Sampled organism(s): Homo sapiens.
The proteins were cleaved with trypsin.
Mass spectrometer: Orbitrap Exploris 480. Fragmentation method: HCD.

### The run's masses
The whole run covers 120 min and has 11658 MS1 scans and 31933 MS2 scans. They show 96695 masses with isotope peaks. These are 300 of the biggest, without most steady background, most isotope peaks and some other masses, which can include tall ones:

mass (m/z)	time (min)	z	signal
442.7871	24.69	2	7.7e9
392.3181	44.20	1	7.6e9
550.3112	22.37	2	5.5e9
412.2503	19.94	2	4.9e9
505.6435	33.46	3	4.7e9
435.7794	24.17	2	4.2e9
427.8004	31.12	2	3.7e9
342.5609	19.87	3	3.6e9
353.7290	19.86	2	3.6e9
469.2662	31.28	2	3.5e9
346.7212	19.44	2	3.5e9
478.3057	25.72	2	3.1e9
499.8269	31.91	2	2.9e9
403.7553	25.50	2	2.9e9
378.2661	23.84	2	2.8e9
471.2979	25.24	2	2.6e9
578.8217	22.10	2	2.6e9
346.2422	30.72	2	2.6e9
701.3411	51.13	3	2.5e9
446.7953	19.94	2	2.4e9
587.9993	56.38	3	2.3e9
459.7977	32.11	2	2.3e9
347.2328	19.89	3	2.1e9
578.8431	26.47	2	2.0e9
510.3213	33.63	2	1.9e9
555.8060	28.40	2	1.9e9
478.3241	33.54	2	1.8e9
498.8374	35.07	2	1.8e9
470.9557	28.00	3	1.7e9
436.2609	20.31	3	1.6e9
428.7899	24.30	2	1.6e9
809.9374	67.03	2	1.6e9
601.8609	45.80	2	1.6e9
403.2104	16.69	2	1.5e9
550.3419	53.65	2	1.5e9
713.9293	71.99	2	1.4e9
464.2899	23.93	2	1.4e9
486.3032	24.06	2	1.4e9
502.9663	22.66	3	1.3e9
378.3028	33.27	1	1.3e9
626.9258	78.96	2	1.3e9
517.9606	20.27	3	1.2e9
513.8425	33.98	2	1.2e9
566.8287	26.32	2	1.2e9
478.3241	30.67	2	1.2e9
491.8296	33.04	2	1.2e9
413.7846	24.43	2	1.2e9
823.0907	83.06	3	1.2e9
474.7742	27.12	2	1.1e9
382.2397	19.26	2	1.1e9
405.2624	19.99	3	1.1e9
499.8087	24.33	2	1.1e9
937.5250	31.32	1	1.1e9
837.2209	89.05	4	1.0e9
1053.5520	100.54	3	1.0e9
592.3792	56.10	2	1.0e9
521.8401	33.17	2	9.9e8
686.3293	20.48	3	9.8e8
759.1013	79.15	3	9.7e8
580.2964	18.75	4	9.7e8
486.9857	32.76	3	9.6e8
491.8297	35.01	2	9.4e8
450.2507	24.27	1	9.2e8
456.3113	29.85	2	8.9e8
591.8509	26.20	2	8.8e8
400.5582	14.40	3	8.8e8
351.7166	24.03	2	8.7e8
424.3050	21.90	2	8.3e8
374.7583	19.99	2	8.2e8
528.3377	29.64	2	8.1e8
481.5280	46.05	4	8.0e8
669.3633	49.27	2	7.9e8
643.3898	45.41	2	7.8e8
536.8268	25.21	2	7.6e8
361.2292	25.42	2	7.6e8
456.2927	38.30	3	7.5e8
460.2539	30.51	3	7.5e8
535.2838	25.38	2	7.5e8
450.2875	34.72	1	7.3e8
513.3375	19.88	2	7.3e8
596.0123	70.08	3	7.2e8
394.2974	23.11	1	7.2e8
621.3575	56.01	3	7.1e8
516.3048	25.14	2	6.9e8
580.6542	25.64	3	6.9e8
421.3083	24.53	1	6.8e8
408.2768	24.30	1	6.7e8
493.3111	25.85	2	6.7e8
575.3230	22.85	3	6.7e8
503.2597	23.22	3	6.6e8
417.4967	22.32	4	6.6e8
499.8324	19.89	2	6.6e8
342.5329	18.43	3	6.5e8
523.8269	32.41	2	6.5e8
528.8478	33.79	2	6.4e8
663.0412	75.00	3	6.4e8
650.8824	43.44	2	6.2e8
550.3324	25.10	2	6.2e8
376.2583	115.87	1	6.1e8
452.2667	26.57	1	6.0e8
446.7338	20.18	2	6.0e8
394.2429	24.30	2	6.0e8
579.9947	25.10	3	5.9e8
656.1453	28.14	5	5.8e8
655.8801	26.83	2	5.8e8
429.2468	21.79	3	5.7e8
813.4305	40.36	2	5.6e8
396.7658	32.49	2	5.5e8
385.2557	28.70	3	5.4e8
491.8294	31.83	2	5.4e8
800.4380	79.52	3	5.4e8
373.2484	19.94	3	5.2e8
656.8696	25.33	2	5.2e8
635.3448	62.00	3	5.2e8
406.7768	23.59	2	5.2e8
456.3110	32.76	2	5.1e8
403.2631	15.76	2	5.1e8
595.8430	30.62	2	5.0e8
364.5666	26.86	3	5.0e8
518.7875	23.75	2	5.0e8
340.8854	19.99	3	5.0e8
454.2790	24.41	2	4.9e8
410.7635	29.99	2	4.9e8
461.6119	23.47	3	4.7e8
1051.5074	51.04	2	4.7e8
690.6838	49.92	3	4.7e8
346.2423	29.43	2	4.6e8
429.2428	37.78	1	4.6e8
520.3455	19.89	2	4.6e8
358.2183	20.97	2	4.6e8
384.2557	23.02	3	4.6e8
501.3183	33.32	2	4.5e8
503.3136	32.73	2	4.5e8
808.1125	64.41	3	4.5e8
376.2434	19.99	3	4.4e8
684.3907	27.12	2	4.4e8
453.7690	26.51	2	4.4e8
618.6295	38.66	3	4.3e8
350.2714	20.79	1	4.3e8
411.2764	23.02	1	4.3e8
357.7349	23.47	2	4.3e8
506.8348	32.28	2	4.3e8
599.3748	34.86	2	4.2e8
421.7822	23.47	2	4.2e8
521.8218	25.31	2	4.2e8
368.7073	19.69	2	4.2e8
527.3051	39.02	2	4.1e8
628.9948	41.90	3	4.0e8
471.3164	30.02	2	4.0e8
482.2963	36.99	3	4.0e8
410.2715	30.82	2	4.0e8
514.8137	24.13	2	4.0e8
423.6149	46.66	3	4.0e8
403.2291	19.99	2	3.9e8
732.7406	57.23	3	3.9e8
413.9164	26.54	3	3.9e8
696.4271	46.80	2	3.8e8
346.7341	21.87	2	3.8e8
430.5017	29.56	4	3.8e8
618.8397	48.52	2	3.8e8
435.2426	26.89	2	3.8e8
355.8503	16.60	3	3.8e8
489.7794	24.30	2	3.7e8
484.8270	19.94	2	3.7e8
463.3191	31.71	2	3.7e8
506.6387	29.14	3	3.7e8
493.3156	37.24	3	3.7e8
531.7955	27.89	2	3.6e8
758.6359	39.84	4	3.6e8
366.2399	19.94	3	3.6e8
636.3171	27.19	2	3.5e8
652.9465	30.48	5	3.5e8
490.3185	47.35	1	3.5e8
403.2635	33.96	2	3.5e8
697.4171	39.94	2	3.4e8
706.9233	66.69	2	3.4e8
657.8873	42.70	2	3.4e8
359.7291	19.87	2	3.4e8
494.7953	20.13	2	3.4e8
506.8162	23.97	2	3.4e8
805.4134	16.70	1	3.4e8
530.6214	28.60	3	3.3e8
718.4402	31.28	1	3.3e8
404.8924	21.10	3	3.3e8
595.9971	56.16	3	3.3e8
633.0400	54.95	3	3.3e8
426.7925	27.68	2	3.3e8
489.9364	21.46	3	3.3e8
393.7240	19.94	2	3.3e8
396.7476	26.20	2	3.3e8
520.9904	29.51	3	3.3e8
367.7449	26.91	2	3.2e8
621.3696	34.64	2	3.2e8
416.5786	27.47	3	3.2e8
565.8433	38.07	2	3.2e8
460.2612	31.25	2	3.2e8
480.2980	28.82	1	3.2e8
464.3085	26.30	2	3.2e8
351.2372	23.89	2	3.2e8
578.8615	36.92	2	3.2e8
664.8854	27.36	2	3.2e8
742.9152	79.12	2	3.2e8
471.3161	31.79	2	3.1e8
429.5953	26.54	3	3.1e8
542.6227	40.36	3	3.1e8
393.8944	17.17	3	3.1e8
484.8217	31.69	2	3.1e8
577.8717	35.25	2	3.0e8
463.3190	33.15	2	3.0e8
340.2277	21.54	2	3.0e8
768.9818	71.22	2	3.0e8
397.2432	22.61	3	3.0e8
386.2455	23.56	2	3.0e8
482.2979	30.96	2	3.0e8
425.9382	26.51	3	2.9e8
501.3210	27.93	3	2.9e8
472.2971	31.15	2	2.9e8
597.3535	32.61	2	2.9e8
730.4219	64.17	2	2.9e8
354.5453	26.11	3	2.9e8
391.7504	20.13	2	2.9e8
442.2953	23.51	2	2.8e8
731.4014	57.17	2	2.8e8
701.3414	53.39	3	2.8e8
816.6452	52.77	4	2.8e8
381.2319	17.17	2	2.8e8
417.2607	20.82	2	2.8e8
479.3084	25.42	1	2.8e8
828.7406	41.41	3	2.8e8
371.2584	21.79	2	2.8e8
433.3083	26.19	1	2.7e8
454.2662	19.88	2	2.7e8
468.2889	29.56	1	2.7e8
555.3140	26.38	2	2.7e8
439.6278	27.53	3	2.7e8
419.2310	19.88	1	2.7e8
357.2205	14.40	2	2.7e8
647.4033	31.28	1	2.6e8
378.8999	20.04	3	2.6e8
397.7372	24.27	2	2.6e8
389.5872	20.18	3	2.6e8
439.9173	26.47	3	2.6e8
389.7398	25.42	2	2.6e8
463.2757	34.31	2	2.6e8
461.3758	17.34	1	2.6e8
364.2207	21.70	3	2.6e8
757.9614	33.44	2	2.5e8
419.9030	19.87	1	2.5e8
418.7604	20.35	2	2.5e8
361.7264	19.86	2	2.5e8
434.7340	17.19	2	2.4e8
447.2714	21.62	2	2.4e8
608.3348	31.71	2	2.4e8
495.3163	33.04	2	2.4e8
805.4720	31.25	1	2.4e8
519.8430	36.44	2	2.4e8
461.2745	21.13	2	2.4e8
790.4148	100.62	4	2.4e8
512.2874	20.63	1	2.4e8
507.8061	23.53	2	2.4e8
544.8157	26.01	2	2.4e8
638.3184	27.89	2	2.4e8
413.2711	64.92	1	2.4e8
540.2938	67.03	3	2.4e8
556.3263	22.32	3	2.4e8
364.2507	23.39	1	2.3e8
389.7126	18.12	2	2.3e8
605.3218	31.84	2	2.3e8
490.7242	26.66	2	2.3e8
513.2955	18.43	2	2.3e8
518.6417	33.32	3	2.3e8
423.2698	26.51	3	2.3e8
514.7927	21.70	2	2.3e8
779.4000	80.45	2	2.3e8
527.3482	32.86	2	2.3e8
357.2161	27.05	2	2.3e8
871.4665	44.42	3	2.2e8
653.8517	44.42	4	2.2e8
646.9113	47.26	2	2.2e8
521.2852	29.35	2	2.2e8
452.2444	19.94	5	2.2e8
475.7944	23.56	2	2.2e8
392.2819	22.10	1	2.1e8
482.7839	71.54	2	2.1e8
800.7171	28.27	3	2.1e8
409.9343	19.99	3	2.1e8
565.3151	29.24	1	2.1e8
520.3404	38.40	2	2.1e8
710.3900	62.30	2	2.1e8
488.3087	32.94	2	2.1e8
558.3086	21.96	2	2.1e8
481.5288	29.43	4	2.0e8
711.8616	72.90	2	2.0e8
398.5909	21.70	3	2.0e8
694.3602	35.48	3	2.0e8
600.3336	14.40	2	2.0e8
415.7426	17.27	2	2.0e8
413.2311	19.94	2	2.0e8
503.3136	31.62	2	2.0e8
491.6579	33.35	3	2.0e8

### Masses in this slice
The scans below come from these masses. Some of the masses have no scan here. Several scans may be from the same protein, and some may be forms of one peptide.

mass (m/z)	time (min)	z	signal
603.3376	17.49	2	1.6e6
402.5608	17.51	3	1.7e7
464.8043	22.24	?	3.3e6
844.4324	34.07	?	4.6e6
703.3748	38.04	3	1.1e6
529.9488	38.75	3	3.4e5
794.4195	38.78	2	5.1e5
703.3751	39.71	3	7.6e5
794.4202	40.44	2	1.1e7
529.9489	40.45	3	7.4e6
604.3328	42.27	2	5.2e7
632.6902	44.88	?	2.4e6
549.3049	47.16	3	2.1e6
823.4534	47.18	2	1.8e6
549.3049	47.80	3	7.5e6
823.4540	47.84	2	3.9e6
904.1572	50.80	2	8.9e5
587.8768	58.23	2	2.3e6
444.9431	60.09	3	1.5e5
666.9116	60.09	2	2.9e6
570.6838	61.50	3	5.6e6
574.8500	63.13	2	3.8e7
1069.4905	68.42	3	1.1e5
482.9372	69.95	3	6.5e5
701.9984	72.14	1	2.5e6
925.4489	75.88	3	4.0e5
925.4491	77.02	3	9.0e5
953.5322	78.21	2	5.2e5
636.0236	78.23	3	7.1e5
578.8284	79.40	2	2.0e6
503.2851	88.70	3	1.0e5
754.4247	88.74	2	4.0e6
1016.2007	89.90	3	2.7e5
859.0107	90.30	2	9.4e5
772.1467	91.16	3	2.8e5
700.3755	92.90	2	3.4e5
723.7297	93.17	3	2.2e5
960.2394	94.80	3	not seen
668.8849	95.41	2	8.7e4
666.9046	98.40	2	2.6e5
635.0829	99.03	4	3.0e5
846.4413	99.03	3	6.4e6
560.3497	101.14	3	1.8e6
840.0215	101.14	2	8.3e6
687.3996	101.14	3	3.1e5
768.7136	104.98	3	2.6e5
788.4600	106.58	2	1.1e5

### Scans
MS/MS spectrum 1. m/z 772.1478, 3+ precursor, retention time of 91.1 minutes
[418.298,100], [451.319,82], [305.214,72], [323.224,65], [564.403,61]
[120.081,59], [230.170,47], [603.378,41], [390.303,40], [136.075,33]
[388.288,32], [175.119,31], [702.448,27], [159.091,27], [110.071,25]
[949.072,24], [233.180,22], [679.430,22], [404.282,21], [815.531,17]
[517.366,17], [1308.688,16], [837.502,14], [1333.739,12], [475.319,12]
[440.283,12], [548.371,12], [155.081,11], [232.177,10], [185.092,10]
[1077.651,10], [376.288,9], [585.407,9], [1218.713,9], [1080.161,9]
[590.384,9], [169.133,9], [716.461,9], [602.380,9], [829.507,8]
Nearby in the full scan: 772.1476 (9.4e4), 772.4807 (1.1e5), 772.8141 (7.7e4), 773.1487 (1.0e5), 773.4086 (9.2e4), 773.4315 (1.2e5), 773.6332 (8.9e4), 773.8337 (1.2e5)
Candidate: (+304.21)-IPSVQINFK(+304.21)DLK(+304.21)
Match confidence: firm
Other contenders: none close
Peak annotations:
120.081 imm F
305.214 cleaved tag
390.303 a_1
418.298 b_1
451.319 y_1
564.403 y_2
602.380 b_3
679.430 y_3
829.507 b_5
949.072 y_11^2+

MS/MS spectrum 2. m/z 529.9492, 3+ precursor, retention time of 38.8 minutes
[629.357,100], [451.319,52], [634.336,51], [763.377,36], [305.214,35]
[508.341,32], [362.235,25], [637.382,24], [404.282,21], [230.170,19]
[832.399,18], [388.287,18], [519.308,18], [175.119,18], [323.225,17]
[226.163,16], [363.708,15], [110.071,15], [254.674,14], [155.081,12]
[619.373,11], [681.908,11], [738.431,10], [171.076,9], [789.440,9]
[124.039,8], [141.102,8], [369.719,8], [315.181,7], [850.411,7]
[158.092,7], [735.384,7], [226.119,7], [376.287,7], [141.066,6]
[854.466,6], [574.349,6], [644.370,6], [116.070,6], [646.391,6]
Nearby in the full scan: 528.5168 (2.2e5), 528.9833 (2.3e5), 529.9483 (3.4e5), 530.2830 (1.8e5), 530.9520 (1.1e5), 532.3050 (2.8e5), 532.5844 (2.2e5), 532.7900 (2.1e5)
Candidate: (+304.21)-VN(+0.98)DESTEGK(+304.21)
Match confidence: firm
Other contenders: none close
Peak annotations:
226.163 y_1^2+
254.674 y_2^2+
305.214 cleaved tag
369.719 y_4^2+
376.287 a_1
404.282 b_1
451.319 y_1
508.341 y_2
519.308 b_2
619.373 y_3-H2O
634.336 b_3
637.382 y_3
735.384 a_4
738.431 y_4
763.377 b_4
832.399 b_5-H2O
850.411 b_5

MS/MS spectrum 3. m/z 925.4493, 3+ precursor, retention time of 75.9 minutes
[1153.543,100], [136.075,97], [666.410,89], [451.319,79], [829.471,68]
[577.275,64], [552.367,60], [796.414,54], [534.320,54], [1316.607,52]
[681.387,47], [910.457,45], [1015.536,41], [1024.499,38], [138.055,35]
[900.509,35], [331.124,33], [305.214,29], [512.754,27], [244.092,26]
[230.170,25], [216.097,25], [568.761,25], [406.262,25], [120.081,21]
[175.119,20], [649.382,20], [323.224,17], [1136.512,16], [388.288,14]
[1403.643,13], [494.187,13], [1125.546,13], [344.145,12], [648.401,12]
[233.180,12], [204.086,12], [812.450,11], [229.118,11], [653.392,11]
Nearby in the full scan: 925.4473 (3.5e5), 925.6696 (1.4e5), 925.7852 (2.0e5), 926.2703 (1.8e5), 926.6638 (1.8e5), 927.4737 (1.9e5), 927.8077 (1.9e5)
Candidate: (+304.21)-TQFN(+0.98)NNEYSQDLDAYNTK(+304.21)
Match confidence: firm
Other contenders: none close
Peak annotations:
120.081 imm F
136.075 imm Y
216.097 SQ internal
229.118 DL internal
244.092 NE internal
305.214 cleaved tag
331.124 SQD internal
344.145 DLD internal
406.262 b_1
451.319 y_1
494.187 NEYS internal
534.320 b_2
552.367 y_2
648.401 y_3-H2O
649.382 y_3-NH3
653.392 a_3
666.410 y_3
681.387 b_3
796.414 b_4
812.450 y_4-NH3
829.471 y_4
900.509 y_5
910.457 b_5
1015.536 y_6
1024.499 b_6
1125.546 a_7
1136.512 b_7-NH3
1153.543 b_7
1316.607 b_8
1403.643 b_9

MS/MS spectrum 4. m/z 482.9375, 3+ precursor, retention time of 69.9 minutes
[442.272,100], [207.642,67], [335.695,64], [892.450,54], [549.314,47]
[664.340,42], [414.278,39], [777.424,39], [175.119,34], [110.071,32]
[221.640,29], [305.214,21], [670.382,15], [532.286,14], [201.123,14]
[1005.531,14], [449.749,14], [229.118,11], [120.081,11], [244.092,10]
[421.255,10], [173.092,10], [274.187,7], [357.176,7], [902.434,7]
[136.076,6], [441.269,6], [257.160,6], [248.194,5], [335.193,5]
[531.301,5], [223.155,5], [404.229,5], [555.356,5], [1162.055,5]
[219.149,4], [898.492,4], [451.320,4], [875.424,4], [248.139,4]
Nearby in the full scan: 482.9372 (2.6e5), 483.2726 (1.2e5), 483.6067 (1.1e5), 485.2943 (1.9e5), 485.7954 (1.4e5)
Candidate: (+304.21)-HIN(+0.98)IDQFVR
Match confidence: firm
Other contenders: none close
Peak annotations:
110.071 imm H
120.081 imm F
175.119 y_1
201.123 IN(+0.98)-CO internal
221.640 b_1^2+
229.118 IN(+0.98) internal
244.092 DQ internal
257.160 y_2-NH3
274.187 y_2
305.214 cleaved tag
335.695 b_3^2+
357.176 IDQ internal
404.229 y_3-NH3
414.278 a_1
421.255 y_3
442.272 b_1
449.749 b_5^2+
531.301 y_4-H2O
532.286 y_4-NH3
549.314 y_4
555.356 b_2
664.340 y_5
670.382 b_3
777.424 y_6
875.424 y_7-NH3
892.450 y_7
898.492 b_5
1005.531 y_8

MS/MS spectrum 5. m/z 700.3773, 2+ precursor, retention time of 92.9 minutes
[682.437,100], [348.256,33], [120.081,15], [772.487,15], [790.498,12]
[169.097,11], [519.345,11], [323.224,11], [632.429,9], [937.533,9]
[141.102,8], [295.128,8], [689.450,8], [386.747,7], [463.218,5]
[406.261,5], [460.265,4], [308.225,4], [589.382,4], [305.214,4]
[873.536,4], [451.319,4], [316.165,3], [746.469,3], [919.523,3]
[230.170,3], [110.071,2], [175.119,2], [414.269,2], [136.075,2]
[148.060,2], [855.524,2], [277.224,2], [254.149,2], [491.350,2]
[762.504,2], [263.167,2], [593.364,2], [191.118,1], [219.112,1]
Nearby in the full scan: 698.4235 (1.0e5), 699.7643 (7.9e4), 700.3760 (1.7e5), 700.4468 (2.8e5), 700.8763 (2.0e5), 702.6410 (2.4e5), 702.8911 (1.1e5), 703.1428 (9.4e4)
Candidate: (+304.21)-TILGTM(+15.99)PAFE
Match confidence: firm
Other contenders: none close
Peak annotations:
120.081 imm F
148.060 y_1
295.128 y_2
305.214 cleaved tag
316.165 PAF internal
406.261 b_1
463.218 y_4
491.350 a_2
519.345 b_2
632.429 b_3
689.450 b_4
762.504 a_5
772.487 b_5-H2O
790.498 b_5
873.536 b_6-CH4SO
919.523 b_6-H2O
937.533 b_6

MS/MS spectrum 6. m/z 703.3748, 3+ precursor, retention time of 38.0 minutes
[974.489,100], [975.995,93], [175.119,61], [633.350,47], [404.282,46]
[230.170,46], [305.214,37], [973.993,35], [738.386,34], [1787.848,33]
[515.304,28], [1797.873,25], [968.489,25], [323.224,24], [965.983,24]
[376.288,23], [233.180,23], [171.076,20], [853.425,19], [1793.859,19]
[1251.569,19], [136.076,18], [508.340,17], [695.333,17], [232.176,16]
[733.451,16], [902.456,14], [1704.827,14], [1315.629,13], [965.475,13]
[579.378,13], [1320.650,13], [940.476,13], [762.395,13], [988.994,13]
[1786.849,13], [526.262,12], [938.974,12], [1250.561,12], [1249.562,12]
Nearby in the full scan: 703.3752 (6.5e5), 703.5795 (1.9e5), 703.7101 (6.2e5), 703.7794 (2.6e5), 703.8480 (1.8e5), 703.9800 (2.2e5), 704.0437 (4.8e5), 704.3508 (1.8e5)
Candidate: (+304.21)-VNDESTE(+14.02)GK(+304.21)TSYR
Match confidence: speculative
Other contenders: none close
Peak annotations:
136.076 imm Y
175.119 y_1
305.214 cleaved tag
376.288 a_1
404.282 b_1
526.262 y_4
633.350 b_3
738.386 y_10^2+
762.395 b_4
1704.827 y_12

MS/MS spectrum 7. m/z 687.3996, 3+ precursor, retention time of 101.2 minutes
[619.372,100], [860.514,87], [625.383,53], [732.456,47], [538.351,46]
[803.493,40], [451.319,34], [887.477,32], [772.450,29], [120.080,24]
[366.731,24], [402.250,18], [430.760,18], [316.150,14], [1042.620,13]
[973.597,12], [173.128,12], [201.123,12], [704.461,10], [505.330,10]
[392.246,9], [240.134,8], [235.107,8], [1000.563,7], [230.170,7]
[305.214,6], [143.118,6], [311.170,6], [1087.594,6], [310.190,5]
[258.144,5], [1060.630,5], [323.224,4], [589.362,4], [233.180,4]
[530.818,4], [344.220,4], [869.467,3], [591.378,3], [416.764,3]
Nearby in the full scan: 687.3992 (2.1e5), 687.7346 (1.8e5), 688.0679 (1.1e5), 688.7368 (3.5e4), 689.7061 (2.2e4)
Candidate: (+304.21)-SLNIAGLSLDFSSK(+304.21)
Match confidence: firm
Other contenders: none close
Peak annotations:
120.080 imm F
173.128 LS-CO internal
201.123 LS internal
235.107 FS internal
240.134 GLS-H2O internal
258.144 GLS internal
305.214 cleaved tag
316.150 SLD internal
392.246 b_1
451.319 y_1
505.330 b_2
538.351 y_2
591.378 a_3
619.372 b_3
625.383 y_3
704.461 a_4
732.456 b_4
772.450 y_4
803.493 b_5
860.514 b_6
869.467 y_5-H2O
887.477 y_5
973.597 b_7
1000.563 y_6
1042.620 b_8-H2O
1060.630 b_8
1087.594 y_7

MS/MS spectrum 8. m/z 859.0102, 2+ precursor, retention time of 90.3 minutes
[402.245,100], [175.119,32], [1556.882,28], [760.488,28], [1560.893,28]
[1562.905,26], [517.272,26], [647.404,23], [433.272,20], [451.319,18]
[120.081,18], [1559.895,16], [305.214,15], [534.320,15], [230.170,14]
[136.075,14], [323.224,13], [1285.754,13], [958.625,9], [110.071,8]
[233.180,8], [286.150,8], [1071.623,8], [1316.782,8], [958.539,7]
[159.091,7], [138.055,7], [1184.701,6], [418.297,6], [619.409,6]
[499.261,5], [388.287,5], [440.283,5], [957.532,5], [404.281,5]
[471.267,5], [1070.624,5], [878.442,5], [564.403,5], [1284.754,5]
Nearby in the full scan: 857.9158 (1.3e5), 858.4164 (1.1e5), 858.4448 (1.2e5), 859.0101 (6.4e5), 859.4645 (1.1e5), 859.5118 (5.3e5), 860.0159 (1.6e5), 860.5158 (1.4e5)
Candidate: (+304.21)-QTIIVVLEN(+0.98)VQR
Match confidence: firm
Other contenders: none close
Peak annotations:
175.119 y_1
286.150 y_2-NH3
305.214 cleaved tag
402.245 y_3
433.272 b_1
499.261 y_4-H2O
517.272 y_4
534.320 b_2
619.409 a_3
647.404 b_3
760.488 b_4
957.532 y_8
958.625 b_6
1070.624 y_9
1284.754 y_11

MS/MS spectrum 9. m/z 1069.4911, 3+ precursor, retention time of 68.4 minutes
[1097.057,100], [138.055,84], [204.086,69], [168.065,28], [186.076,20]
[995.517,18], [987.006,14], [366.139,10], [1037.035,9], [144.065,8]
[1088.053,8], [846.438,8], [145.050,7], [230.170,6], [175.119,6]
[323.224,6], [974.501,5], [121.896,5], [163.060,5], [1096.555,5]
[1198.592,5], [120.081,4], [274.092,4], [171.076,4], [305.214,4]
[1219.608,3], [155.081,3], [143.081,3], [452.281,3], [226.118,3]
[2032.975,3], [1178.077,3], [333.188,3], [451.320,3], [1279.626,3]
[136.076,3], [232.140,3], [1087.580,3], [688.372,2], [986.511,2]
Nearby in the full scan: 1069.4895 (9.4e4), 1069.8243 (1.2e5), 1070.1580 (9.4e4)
Candidate: (+304.21)-FN(+1216.42)SSYLQGTNQITGR
Match confidence: good
Other contenders: none close
Peak annotations:
120.081 imm F
136.076 imm Y
138.055 ox HexNAc fragment
144.065 ox HexNAc fragment
168.065 ox HexNAc-2H2O
175.119 y_1
186.076 ox HexNAc-H2O
204.086 ox HexNAc
232.140 y_2
305.214 cleaved tag
333.188 y_3
366.139 ox HexHexNAc
452.281 b_1
688.372 y_6
846.438 y_8
974.501 y_9
995.517 Y0^2+
1087.580 y_10
1097.057 Y1^2+
1198.592 Y2^2+
1279.626 Y3^2+

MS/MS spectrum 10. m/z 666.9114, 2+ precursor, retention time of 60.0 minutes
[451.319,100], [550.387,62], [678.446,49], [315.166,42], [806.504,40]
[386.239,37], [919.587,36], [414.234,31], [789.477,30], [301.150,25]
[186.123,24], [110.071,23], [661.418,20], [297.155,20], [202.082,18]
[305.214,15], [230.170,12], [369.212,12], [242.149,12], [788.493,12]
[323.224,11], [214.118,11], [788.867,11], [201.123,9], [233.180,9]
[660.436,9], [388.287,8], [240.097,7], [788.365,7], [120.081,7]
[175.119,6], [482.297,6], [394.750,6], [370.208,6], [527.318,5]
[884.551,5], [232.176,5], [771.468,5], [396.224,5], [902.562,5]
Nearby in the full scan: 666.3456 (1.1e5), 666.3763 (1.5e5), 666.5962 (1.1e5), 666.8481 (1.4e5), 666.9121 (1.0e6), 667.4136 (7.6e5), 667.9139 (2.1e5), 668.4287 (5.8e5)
Candidate: LSNVLQQVK(+304.21)
Match confidence: firm
Other contenders: none close
Peak annotations:
186.123 NV-CO internal
201.123 b_2
202.082 SN internal
214.118 NV internal
242.149 LQ internal
297.155 b_3-H2O
301.150 SNV internal
305.214 cleaved tag
315.166 b_3
370.208 LQQ internal
386.239 a_4
396.224 b_4-H2O
414.234 b_4
451.319 y_1
527.318 b_5
550.387 y_2
660.436 y_3-H2O
661.418 y_3-NH3
678.446 y_3
788.493 y_4-H2O
789.477 y_4-NH3
806.504 y_4
902.562 y_5-NH3
919.587 y_5

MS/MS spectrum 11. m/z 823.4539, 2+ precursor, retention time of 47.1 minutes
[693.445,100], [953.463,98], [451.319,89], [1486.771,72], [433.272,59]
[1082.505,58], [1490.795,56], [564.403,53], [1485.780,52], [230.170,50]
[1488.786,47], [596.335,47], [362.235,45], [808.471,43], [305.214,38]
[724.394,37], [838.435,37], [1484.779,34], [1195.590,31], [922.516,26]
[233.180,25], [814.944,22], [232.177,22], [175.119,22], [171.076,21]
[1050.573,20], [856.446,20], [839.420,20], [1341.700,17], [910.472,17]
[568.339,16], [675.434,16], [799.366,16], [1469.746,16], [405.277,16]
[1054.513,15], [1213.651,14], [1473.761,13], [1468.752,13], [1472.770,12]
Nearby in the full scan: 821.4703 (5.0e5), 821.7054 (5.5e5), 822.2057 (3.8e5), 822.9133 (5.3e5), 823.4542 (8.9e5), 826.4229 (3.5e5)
Candidate: (+304.21)-GAYQNN(+0.98)EIK(+304.21)
Match confidence: firm
Other contenders: none close
Peak annotations:
305.214 cleaved tag
362.235 b_1
405.277 a_2
433.272 b_2
451.319 y_1
564.403 y_2
568.339 a_3
596.335 b_3
675.434 y_3-H2O
693.445 y_3
724.394 b_4
808.471 y_4
814.944 precursor-NH3^2+
838.435 b_5
922.516 y_5
953.463 b_6
1050.573 y_6
1054.513 a_7
1082.505 b_7
1195.590 b_8

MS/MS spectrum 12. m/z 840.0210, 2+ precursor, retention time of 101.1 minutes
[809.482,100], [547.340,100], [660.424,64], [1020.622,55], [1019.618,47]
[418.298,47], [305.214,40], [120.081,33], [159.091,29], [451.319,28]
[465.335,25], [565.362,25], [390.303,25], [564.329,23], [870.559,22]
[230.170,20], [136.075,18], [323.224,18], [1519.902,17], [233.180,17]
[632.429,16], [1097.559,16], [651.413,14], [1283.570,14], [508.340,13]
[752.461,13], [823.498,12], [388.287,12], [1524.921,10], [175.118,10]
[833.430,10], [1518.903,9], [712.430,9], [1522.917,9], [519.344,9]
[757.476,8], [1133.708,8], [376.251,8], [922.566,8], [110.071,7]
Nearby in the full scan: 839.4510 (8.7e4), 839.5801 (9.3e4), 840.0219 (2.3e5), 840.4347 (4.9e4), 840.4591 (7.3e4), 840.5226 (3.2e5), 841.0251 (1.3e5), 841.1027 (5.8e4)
Candidate: (+304.21)-IEIPLPFGGK(+304.21)
Match confidence: firm
Other contenders: none close
Peak annotations:
120.081 imm F
305.214 cleaved tag
390.303 a_1
418.298 b_1
451.319 y_1
508.340 y_2
519.344 a_2
547.340 b_2
565.362 y_3
632.429 a_3
660.424 b_3
712.430 y_4
757.476 b_4
809.482 y_5
870.559 b_5
922.566 y_6
1019.618 y_7
1020.622 y_7 M+1

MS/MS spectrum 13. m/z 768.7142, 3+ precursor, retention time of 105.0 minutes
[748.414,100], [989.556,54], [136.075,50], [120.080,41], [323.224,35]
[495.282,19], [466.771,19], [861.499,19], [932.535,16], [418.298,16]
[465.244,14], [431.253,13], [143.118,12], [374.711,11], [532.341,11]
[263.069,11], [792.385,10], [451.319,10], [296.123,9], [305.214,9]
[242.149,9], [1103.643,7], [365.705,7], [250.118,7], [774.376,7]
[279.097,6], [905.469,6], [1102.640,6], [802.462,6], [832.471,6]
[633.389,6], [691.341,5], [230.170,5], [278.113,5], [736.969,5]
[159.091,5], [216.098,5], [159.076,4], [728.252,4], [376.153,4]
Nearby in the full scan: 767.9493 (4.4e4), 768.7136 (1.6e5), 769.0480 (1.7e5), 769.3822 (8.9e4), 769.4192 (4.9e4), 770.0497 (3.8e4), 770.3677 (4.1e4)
Candidate: (+304.21)-LNTDIAGLASAIDM(+15.99)STNYN
Match confidence: firm
Other contenders: none close
Peak annotations:
136.075 imm Y
159.076 AS internal
216.098 NT internal
242.149 IAG internal
263.069 DM(+15.99) internal
278.113 y_2-H2O
279.097 y_2-NH3
296.123 y_2
305.214 cleaved tag
376.153 IDM(+15.99) internal
418.298 b_1
532.341 b_2
633.389 b_3
728.252 y_6-NH3
748.414 b_4
861.499 b_5
932.535 b_6
989.556 b_7
1102.640 b_8
1103.643 b_8 M+1

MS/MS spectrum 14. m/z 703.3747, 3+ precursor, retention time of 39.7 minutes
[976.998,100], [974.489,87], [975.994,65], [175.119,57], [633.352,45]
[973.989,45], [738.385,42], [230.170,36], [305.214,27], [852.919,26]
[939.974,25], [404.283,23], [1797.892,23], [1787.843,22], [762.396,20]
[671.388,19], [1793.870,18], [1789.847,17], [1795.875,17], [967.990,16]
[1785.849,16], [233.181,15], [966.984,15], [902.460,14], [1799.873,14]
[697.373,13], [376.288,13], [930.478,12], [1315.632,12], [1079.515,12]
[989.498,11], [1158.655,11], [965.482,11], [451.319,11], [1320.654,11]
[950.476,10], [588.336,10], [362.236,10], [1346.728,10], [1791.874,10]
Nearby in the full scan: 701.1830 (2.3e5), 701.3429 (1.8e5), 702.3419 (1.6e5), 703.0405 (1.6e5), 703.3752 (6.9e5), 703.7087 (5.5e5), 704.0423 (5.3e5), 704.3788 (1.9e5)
Candidate: (+304.21)-VNDESTE(+14.02)GK(+304.21)TSYR
Match confidence: speculative
Other contenders: none close
Peak annotations:
175.119 y_1
305.214 cleaved tag
376.288 a_1
404.283 b_1
633.352 b_3
697.373 precursor-H2O^3+
738.385 y_10^2+
762.396 b_4
852.919 y_12^2+
950.476 b_6
1158.655 y_7
1346.728 y_9

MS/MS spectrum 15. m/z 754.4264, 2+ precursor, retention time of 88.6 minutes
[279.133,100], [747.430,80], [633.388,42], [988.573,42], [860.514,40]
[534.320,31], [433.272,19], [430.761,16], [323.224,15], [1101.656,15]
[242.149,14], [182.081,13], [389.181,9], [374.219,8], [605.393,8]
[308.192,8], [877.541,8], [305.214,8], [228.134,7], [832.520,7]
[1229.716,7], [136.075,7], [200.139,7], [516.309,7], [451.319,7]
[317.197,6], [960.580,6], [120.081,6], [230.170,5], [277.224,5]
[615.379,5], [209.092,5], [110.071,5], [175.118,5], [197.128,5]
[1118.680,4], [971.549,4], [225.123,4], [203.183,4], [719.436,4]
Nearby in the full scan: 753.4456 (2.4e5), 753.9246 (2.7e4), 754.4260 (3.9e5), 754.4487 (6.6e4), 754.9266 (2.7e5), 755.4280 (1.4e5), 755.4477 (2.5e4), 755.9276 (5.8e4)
Candidate: (+304.21)-QTVNLQLQPY
Match confidence: firm
Other contenders: none close
Peak annotations:
136.075 imm Y
182.081 y_1
200.139 NL-CO internal
228.134 NL internal
242.149 LQ internal
279.133 y_2
305.214 cleaved tag
389.181 y_3-H2O
433.272 b_1
516.309 b_2-H2O
534.320 b_2
605.393 a_3
615.379 b_3-H2O
633.388 b_3
719.436 a_4
747.430 b_4
832.520 a_5
860.514 b_5
960.580 a_6
971.549 b_6-NH3
988.573 b_6
1101.656 b_7
1229.716 b_8

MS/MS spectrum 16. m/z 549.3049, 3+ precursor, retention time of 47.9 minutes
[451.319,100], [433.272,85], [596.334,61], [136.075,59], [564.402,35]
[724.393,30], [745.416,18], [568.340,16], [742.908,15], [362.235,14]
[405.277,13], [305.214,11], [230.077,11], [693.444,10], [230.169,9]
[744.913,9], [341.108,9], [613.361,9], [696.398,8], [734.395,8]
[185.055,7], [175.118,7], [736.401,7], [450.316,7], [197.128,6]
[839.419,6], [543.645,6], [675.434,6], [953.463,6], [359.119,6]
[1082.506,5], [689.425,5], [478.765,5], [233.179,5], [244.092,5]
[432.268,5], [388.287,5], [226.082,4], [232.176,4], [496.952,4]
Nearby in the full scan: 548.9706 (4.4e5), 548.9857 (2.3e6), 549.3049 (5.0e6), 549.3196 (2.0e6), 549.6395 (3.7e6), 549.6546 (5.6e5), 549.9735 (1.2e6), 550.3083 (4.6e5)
The same neutral mass as scan 11, at another charge. A modification may sit on another residue here, which would move the fragments between the two sites. Shared peaks include scan 11's b_2, b_3, b_4, b_6, b_7, y_1, y_2 and y_3.
Candidate: (+304.21)-GAYQN(+0.98)NEIK(+304.21)
Match confidence: good
Other contenders: (+304.21)-GAYQNN(+0.98)EIK(+304.21) (speculative)
Peak annotations for the leading candidate:
136.075 imm Y
230.077 N(+0.98)N internal
244.092 QN(+0.98) internal
305.214 cleaved tag
341.108 N(+0.98)NE-H2O internal
359.119 N(+0.98)NE internal
362.235 b_1
405.277 a_2
433.272 b_2
451.319 y_1
564.402 y_2
568.340 a_3
596.334 b_3
675.434 y_3-H2O
693.444 y_3
696.398 a_4
724.393 b_4
839.419 b_5
953.463 b_6
1082.506 b_7

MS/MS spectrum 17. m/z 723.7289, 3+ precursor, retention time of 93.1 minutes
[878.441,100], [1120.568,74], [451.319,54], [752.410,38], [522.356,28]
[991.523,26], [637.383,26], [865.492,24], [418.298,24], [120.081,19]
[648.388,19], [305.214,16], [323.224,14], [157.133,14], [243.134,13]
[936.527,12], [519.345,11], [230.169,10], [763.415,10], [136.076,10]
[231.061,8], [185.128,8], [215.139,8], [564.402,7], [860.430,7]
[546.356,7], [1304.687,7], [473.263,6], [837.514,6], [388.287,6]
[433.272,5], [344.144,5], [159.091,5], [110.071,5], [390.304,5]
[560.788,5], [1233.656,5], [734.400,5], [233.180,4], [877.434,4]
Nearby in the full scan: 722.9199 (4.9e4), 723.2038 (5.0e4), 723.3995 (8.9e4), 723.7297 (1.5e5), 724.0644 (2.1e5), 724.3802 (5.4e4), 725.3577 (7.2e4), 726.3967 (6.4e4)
Candidate: (+304.21)-ITEN(+0.98)DIQ(+0.98)IALDDAK(+304.21)
Match confidence: firm
Other contenders: none close
Peak annotations:
157.133 IA-CO internal
185.128 IA internal
215.139 IQ(+0.98)-CO internal
231.061 N(+0.98)D internal
243.134 IQ(+0.98) internal
305.214 cleaved tag
344.144 N(+0.98)DI internal
390.304 a_1
418.298 b_1
451.319 y_1
519.345 b_2
522.356 y_2
637.383 y_3
648.388 b_3
734.400 y_4-H2O
752.410 y_4
763.415 b_4
860.430 b_5-H2O
865.492 y_5
878.441 b_5
936.527 y_6
991.523 b_6
1120.568 b_7
1233.656 b_8
1304.687 b_9

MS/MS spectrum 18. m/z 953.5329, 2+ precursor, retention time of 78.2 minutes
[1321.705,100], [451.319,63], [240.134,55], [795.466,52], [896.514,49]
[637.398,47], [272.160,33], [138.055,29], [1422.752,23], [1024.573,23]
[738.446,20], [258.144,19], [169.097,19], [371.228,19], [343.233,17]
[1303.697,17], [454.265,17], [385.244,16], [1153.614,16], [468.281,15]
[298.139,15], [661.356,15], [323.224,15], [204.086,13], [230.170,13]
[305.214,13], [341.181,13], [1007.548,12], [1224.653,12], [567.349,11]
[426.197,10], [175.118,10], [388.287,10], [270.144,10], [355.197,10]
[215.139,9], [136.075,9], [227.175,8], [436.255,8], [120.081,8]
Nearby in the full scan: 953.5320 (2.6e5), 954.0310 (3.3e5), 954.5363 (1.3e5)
Candidate: VSALLTPAEQTGTWK(+304.21)
Match confidence: firm
Other contenders: none close
Peak annotations:
169.097 b_2-H2O
215.139 LT internal
227.175 LL internal
240.134 b_3-H2O
258.144 b_3
270.144 TPA internal
272.160 SAL internal
298.139 PAE internal
305.214 cleaved tag
343.233 a_4
371.228 b_4
385.244 SALL internal
426.197 PAEQ internal
451.319 y_1
567.349 b_6-H2O
637.398 y_2
661.356 y_9^2+
738.446 y_3
795.466 y_4
896.514 y_5
1007.548 y_6-NH3
1024.573 y_6
1153.614 y_7
1224.653 y_8
1303.697 y_9-H2O
1321.705 y_9
1422.752 y_10

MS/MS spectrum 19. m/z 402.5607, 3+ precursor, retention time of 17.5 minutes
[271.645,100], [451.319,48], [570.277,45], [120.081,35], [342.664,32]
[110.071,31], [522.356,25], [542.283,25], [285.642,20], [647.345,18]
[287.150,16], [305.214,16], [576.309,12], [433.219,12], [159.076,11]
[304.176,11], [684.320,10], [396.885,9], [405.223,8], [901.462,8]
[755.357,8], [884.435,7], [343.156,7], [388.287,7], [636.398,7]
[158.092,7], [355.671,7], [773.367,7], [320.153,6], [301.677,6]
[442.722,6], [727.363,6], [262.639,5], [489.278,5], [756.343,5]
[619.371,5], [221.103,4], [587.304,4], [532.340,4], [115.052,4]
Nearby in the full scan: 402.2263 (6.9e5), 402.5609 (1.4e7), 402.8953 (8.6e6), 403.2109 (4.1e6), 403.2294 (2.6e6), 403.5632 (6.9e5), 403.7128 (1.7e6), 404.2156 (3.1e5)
Candidate: FREHNAK(+304.21)
Match confidence: firm
Other contenders: none close
Peak annotations:
110.071 imm H
120.081 imm F
285.642 b_4^2+
287.150 b_2-NH3
304.176 b_2
305.214 cleaved tag
342.664 b_5^2+
396.885 precursor-NH3^3+
405.223 a_3
433.219 b_3
451.319 y_1
522.356 y_2
542.283 a_4
570.277 b_4
619.371 y_3-NH3
636.398 y_3
684.320 b_5
727.363 a_6
755.357 b_6

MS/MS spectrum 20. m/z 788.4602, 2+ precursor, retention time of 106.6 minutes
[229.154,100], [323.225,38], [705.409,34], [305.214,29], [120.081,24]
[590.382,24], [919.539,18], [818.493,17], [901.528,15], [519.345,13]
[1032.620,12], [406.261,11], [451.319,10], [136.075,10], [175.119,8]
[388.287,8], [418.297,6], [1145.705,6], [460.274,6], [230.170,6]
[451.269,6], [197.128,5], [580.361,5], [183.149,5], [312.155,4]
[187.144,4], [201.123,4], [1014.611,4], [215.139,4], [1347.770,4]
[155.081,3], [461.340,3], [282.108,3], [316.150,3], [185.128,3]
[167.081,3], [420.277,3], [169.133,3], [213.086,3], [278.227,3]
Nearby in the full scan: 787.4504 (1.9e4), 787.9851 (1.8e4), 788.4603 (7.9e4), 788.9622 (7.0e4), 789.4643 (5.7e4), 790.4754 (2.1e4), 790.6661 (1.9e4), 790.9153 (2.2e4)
Candidate: (+304.21)-TLADLTLLDSPI
Match confidence: firm
Other contenders: none close
Peak annotations:
185.128 LA internal
187.144 LT-CO internal
197.128 LT-H2O internal
215.139 LT internal
229.154 y_2
305.214 cleaved tag
316.150 LDS internal
406.261 b_1
519.345 b_2
590.382 b_3
705.409 b_4
818.493 b_5
901.528 b_6-H2O
919.539 b_6
1014.611 b_7-H2O
1032.620 b_7
1145.705 b_8
1347.770 b_10

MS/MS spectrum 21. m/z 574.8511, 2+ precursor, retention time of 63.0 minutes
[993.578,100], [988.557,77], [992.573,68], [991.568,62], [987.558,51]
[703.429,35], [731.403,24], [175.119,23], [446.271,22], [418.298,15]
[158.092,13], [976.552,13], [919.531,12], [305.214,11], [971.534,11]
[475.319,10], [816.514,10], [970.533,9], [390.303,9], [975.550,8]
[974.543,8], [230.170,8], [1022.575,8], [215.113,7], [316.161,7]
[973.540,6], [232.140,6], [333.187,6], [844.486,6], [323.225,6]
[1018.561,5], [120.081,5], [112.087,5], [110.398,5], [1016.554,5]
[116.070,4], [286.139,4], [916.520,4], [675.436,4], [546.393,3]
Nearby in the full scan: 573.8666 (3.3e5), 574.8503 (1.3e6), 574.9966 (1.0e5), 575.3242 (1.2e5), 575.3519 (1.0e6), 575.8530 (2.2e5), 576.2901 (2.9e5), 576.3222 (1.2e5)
Candidate: (+304.21)-IGVELTGR
Match confidence: firm
Other contenders: none close
Peak annotations:
112.087 imm R-NH3
158.092 y_1-NH3
175.119 y_1
215.113 y_2-NH3
232.140 y_2
286.139 GVE internal
305.214 cleaved tag
316.161 y_3-NH3
333.187 y_3
390.303 a_1
418.298 b_1
446.271 y_4
475.319 b_2
546.393 a_3
675.436 a_4
703.429 b_4
731.403 y_7
816.514 b_5

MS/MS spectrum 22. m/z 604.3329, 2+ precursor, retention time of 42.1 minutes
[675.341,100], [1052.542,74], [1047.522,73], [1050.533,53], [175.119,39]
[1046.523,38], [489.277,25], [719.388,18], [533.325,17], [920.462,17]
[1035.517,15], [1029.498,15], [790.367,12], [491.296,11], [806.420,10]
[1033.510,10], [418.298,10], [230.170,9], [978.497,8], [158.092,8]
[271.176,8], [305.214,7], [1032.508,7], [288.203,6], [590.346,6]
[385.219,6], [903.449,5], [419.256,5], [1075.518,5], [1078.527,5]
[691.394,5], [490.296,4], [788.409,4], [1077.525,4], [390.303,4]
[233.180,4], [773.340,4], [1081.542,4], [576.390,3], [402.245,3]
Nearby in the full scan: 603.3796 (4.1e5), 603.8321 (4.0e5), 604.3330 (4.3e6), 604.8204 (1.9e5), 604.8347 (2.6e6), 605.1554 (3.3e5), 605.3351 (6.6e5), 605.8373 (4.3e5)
Candidate: (+304.21)-LN(+0.98)GESNLR
Match confidence: firm
Other contenders: none close
Peak annotations:
158.092 y_1-NH3
175.119 y_1
271.176 y_2-NH3
288.203 y_2
305.214 cleaved tag
385.219 y_3-NH3
390.303 a_1
402.245 y_3
418.298 b_1
489.277 y_4
533.325 b_2
590.346 b_3
675.341 y_6
691.394 a_4
719.388 b_4
773.340 y_7-NH3
788.409 b_5-H2O
790.367 y_7
806.420 b_5
920.462 b_6

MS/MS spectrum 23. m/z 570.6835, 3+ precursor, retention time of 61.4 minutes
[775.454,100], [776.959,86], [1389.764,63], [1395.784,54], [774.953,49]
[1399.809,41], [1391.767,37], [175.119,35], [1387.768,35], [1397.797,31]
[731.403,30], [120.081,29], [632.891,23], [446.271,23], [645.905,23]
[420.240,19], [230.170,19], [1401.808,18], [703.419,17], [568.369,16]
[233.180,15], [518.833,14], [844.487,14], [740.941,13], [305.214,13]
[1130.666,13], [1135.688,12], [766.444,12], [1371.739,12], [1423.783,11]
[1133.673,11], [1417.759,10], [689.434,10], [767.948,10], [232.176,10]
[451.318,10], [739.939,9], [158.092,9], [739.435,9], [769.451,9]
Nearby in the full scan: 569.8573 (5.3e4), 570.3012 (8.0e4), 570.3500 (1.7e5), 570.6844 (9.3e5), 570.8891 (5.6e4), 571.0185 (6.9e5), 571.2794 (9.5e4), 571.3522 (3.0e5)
Candidate: no reliable match

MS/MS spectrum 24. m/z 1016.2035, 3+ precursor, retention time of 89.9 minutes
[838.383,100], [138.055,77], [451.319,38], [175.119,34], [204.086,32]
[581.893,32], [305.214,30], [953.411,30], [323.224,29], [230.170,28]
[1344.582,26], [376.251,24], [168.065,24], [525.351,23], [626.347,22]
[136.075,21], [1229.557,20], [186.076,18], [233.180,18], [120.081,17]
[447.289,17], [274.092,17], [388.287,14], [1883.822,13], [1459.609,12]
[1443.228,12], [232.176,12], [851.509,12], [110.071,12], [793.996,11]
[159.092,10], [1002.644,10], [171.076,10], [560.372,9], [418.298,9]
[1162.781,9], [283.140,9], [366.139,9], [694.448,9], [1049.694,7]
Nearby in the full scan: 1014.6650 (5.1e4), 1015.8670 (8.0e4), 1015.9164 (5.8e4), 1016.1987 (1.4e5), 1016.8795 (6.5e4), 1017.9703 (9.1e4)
Candidate: (+304.21)-AALGK(+304.21)LPQQANDYLN(+0.98)SFNWER with an M+2 precursor
Match confidence: good
Other contenders: none close
Peak annotations:
120.081 imm F
136.075 imm Y
159.092 imm W
175.119 y_1
305.214 cleaved tag
376.251 b_1
447.289 b_2
525.351 b_5^2+
560.372 b_3
581.893 b_6^2+
694.448 b_8^2+
793.996 b_10^2+
838.383 y_6
953.411 y_7
1049.694 b_5
1162.781 b_6
1229.557 y_9
1344.582 y_10

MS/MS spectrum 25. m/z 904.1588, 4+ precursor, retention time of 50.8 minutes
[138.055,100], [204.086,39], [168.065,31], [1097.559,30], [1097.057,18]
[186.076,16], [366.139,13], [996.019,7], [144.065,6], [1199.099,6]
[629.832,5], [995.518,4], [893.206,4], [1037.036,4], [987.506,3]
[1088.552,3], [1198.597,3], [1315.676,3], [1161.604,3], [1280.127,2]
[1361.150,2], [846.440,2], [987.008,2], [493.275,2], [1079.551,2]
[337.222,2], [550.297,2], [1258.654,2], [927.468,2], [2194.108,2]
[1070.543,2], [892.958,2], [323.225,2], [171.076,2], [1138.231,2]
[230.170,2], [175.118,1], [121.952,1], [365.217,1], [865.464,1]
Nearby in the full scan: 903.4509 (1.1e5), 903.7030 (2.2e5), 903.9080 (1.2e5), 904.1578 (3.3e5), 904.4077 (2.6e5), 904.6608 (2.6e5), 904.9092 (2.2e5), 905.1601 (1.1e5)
Candidate: no reliable match

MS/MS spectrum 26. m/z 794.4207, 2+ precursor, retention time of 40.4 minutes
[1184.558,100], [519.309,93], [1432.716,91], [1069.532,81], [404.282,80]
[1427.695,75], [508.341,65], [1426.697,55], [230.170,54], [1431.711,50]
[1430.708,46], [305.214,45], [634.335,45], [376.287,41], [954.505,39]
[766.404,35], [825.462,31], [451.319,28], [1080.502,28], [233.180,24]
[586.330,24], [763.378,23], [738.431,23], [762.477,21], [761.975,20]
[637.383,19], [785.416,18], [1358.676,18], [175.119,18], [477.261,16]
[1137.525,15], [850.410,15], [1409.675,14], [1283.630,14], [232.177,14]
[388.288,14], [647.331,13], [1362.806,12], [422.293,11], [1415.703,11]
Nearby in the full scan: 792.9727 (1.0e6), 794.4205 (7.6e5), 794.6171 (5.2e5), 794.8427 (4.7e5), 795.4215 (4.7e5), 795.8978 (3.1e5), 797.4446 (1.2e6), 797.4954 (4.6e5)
Same neutral mass as scan 2, in a different charge state, but 2 min later. Recurring here: scan 2's b_2, b_3, b_4, b_5, y_1, y_2, y_3 and y_4.
Candidate: (+304.21)-VN(+0.98)DESTEGK(+304.21)
Match confidence: firm
Other contenders: none close
Peak annotations:
305.214 cleaved tag
376.287 a_1
404.282 b_1
451.319 y_1
508.341 y_2
519.309 b_2
634.335 b_3
637.383 y_3
738.431 y_4
763.378 b_4
785.416 precursor-H2O^2+
825.462 y_5
850.410 b_5
954.505 y_6
1069.532 y_7
1080.502 b_7
1137.525 b_8
1184.558 y_8

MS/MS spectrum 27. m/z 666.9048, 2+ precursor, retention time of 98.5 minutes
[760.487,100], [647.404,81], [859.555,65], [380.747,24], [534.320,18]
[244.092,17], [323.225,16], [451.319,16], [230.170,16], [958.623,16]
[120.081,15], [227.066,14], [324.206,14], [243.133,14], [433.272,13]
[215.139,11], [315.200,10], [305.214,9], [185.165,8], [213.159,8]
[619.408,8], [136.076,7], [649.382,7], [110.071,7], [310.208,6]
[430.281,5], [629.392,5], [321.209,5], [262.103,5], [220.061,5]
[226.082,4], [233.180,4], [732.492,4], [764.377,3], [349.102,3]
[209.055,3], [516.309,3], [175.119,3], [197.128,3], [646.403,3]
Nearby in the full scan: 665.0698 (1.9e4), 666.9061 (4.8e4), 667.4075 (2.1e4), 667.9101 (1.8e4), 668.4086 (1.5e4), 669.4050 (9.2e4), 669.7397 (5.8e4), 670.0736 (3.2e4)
Relative to scan 8, the neutral mass is about 384.21 Da lighter. Recurring here: that scan's b_1, b_2, b_3, b_4 and b_6.
Candidate: (+304.21)-QTIIVVLEN
Match confidence: firm
Other contenders: none close
Peak annotations:
185.165 IV-CO internal
197.128 TI-H2O internal
213.159 IV internal
215.139 TI internal
243.133 LE internal
244.092 y_2-H2O
262.103 y_2
305.214 cleaved tag
433.272 b_1
516.309 b_2-H2O
534.320 b_2
619.408 a_3
629.392 b_3-H2O
647.404 b_3
732.492 a_4
760.487 b_4
859.555 b_5
958.623 b_6

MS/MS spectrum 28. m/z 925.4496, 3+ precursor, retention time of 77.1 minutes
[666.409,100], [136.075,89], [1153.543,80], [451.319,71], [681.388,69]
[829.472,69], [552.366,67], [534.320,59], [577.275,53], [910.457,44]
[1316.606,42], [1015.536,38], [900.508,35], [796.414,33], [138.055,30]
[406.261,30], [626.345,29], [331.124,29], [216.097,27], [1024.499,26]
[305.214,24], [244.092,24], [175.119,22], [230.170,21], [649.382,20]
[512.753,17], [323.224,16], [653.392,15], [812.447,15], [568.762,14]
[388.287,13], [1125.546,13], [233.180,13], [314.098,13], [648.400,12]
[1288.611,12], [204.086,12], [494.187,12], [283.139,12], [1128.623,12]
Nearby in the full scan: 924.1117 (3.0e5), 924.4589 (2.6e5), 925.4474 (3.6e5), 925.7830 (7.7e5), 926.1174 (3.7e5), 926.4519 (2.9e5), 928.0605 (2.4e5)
Same precursor as scan 3. The peaks in common include that scan's b_7, b_8, y_1, y_2, y_3, y_4, y_5 and y_6.
Candidate: (+304.21)-TQFN(+0.98)NNEYSQDLDAYNTK(+304.21)
Match confidence: good
Other contenders: none close
Peak annotations:
136.075 imm Y
216.097 SQ internal
244.092 NE internal
305.214 cleaved tag
331.124 SQD internal
406.261 b_1
451.319 y_1
494.187 NEYS internal
534.320 b_2
552.366 y_2
648.400 y_3-H2O
649.382 y_3-NH3
653.392 a_3
666.409 y_3
681.388 b_3
796.414 b_4
812.447 y_4-NH3
829.472 y_4
900.508 y_5
910.457 b_5
1015.536 y_6
1024.499 b_6
1125.546 a_7
1128.623 y_7
1153.543 b_7
1288.611 a_8
1316.606 b_8

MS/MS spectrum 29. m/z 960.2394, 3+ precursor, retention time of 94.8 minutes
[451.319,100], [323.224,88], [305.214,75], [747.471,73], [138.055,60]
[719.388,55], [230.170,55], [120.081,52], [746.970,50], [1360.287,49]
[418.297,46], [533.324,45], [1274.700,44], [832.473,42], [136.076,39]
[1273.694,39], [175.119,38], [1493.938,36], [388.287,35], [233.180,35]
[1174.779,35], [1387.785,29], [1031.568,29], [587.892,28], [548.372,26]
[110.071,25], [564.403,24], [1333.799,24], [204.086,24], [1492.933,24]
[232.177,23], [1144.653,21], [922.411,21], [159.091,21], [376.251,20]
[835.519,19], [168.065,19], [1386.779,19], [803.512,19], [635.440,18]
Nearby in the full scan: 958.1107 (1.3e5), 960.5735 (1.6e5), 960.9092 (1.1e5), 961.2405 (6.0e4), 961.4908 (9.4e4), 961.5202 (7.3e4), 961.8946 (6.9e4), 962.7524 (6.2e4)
Candidate: (+304.21)-LN(+0.98)GEIQALELPQK(+304.21)AEALK(+304.21)
Match confidence: firm
Other contenders: none close
Peak annotations:
305.214 cleaved tag
418.297 b_1
451.319 y_1
533.324 b_2
564.403 y_2
635.440 y_3
719.388 b_4
746.970 y_8^2+
747.471 y_8^2+ M+1
803.512 y_9^2+
832.473 b_5
835.519 y_5
1031.568 b_7
1144.653 b_8
1273.694 b_9
1274.700 b_9 M+1
1386.779 b_10
1387.785 b_10 M+1
1492.933 y_8
1493.938 y_8 M+1

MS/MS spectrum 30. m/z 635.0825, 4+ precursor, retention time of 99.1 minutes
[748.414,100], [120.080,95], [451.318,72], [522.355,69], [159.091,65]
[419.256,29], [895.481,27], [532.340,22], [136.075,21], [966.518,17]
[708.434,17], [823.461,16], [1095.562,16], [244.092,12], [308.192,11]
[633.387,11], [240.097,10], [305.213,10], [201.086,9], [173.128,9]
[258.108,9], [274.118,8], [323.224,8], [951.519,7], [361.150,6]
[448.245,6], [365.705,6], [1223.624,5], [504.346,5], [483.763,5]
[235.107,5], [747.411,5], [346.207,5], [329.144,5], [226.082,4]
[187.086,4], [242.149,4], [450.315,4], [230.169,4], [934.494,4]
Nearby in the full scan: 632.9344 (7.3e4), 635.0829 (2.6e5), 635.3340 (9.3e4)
Candidate: (+304.21)-NLTDFAEQYSIQDWAK(+304.21)
Match confidence: firm
Other contenders: none close
Peak annotations:
120.080 imm F
136.075 imm Y
159.091 imm W
201.086 AE internal
240.097 EQ-H2O internal
242.149 IQ internal
244.092 QD internal
258.108 EQ internal
305.213 cleaved tag
329.144 AEQ internal
346.207 y_3-NH3^2+
419.256 b_1
451.318 y_1
504.346 a_2
522.355 y_2
532.340 b_2
633.387 b_3
708.434 y_3
748.414 b_4
823.461 y_4
895.481 b_5
934.494 y_5-NH3
951.519 y_5
966.518 b_6
1095.562 b_7
1223.624 b_8

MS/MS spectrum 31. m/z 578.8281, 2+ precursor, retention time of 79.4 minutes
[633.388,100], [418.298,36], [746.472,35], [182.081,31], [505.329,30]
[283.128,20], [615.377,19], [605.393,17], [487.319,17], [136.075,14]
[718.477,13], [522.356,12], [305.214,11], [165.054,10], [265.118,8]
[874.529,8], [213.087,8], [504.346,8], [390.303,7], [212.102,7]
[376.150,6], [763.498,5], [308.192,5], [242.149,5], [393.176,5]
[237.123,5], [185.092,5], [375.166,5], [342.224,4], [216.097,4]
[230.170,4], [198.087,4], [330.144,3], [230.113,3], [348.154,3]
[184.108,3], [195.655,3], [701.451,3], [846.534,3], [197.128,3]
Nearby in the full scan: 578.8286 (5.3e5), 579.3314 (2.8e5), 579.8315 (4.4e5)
Candidate: (+304.21)-LSQLQTY
Match confidence: firm
Other contenders: none close
Peak annotations:
136.075 imm Y
182.081 y_1
198.087 SQ-H2O internal
212.102 QT-H2O internal
216.097 SQ internal
230.113 QT internal
242.149 QL internal
265.118 y_2-H2O
283.128 y_2
305.214 cleaved tag
390.303 a_1
393.176 y_3-H2O
418.298 b_1
487.319 b_2-H2O
505.329 b_2
605.393 a_3
615.377 b_3-H2O
633.388 b_3
718.477 a_4
746.472 b_4
846.534 a_5
874.529 b_5

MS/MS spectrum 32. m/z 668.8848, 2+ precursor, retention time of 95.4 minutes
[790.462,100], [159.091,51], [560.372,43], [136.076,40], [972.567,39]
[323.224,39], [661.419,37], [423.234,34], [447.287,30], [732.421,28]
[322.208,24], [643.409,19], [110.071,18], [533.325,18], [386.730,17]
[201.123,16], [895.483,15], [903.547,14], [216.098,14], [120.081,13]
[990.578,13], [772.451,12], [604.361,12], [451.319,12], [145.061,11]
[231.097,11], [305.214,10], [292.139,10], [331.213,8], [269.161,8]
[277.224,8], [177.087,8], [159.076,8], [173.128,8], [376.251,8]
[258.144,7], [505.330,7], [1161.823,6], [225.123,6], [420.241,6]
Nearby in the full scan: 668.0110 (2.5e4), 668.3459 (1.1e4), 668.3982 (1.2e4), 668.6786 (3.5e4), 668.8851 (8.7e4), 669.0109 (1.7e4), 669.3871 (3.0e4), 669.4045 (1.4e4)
Candidate: (+304.21)-AALTELSLGSA
Match confidence: firm
Other contenders: none close
Peak annotations:
145.061 GS internal
159.076 y_2-H2O
173.128 LS-CO internal
177.087 y_2
201.123 LS internal
216.098 y_3-H2O
231.097 TE internal
258.144 SLG internal
305.214 cleaved tag
376.251 b_1
447.287 b_2
560.372 b_3
643.409 b_4-H2O
661.419 b_4
772.451 b_5-H2O
790.462 b_5
903.547 b_6
972.567 b_7-H2O
990.578 b_7

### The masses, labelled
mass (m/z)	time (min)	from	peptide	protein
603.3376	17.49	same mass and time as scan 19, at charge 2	FREHNAK(+304.21)	APOB
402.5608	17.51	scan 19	FREHNAK(+304.21)	APOB
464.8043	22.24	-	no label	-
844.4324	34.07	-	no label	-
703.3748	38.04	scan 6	(+304.21)-VNDESTE(+14.02)GK(+304.21)TSYR (only a guess)	APOB, if the peptide is right
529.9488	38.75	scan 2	(+304.21)-VN(+0.98)DESTEGK(+304.21)	APOB
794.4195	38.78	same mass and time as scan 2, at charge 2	(+304.21)-VN(+0.98)DESTEGK(+304.21)	APOB
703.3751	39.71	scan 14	(+304.21)-VNDESTE(+14.02)GK(+304.21)TSYR (only a guess)	APOB, if the peptide is right
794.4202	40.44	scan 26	(+304.21)-VN(+0.98)DESTEGK(+304.21)	APOB
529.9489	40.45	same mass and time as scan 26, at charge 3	(+304.21)-VN(+0.98)DESTEGK(+304.21)	APOB
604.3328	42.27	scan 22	(+304.21)-LN(+0.98)GESNLR	APOB
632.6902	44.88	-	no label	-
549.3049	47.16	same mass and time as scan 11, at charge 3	(+304.21)-GAYQNN(+0.98)EIK(+304.21)	APOB
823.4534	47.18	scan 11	(+304.21)-GAYQNN(+0.98)EIK(+304.21)	APOB
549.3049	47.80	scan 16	(+304.21)-GAYQN(+0.98)NEIK(+304.21) (site uncertain)	APOB
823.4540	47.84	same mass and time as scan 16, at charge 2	(+304.21)-GAYQN(+0.98)NEIK(+304.21) (site uncertain)	APOB
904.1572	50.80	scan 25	no label	-
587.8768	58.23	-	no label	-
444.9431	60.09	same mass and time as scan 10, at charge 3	LSNVLQQVK(+304.21)	APOB
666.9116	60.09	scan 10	LSNVLQQVK(+304.21)	APOB
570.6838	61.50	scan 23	no label	-
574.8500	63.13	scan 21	(+304.21)-IGVELTGR	APOB
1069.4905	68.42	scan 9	(+304.21)-FN(+1216.42)SSYLQGTNQITGR	APOB
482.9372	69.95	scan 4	(+304.21)-HIN(+0.98)IDQFVR	APOB
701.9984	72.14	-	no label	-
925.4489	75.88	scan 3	(+304.21)-TQFN(+0.98)NNEYSQDLDAYNTK(+304.21)	APOB
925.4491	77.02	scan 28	(+304.21)-TQFN(+0.98)NNEYSQDLDAYNTK(+304.21)	APOB
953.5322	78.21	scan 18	VSALLTPAEQTGTWK(+304.21)	APOB
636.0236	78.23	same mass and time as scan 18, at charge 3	VSALLTPAEQTGTWK(+304.21)	APOB
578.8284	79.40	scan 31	(+304.21)-LSQLQTY	APOB
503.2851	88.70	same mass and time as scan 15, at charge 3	(+304.21)-QTVNLQLQPY	APOB
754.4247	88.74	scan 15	(+304.21)-QTVNLQLQPY	APOB
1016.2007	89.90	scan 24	(+304.21)-AALGK(+304.21)LPQQANDYLN(+0.98)SFNWER with an M+2 precursor	APOB
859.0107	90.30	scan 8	(+304.21)-QTIIVVLEN(+0.98)VQR	APOB
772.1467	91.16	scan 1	(+304.21)-IPSVQINFK(+304.21)DLK(+304.21)	APOB
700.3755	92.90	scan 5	(+304.21)-TILGTM(+15.99)PAFE	APOB
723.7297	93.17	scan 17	(+304.21)-ITEN(+0.98)DIQ(+0.98)IALDDAK(+304.21)	APOB
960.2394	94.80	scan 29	(+304.21)-LN(+0.98)GEIQALELPQK(+304.21)AEALK(+304.21)	APOB
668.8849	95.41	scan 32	(+304.21)-AALTELSLGSA	APOB
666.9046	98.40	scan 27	(+304.21)-QTIIVVLEN	APOB
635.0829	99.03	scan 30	(+304.21)-NLTDFAEQYSIQDWAK(+304.21)	APOB
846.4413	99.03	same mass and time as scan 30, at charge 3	(+304.21)-NLTDFAEQYSIQDWAK(+304.21)	APOB
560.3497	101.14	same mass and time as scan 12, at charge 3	(+304.21)-IEIPLPFGGK(+304.21)	APOB
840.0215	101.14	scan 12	(+304.21)-IEIPLPFGGK(+304.21)	APOB
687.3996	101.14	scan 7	(+304.21)-SLNIAGLSLDFSSK(+304.21)	APOB
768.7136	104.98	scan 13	(+304.21)-LNTDIAGLASAIDM(+15.99)STNYN	APOB
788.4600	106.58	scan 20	(+304.21)-TLADLTLLDSPI	APOB

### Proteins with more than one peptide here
- Scans 1, 2, 3, 4, 5, 7, 8, 9, 10, 11, 12, 13, 15, 16, 17, 18, 19, 20, 21, 22, 24, 26, 27, 28, 29, 30, 31 and 32: 25 peptides of Apolipoprotein B-100 (APOB, P04114). These scans cover residues 1079-1087, 1296-1305, 1514-1536, 1690-1696, 1703-1713, 1756-1769, 1782-1791, 1829-1837, 1868-1886, 1968-1982, 1985-2002, 2005-2024, 2086-2097, 2101-2109, 2113-2133, 2151-2164, 2171-2177, 2377-2385, 2450-2467, 2560-2575, 2592-2601 and 2626-2637 of its 4563 residues. Scans 6 and 14 may belong here too.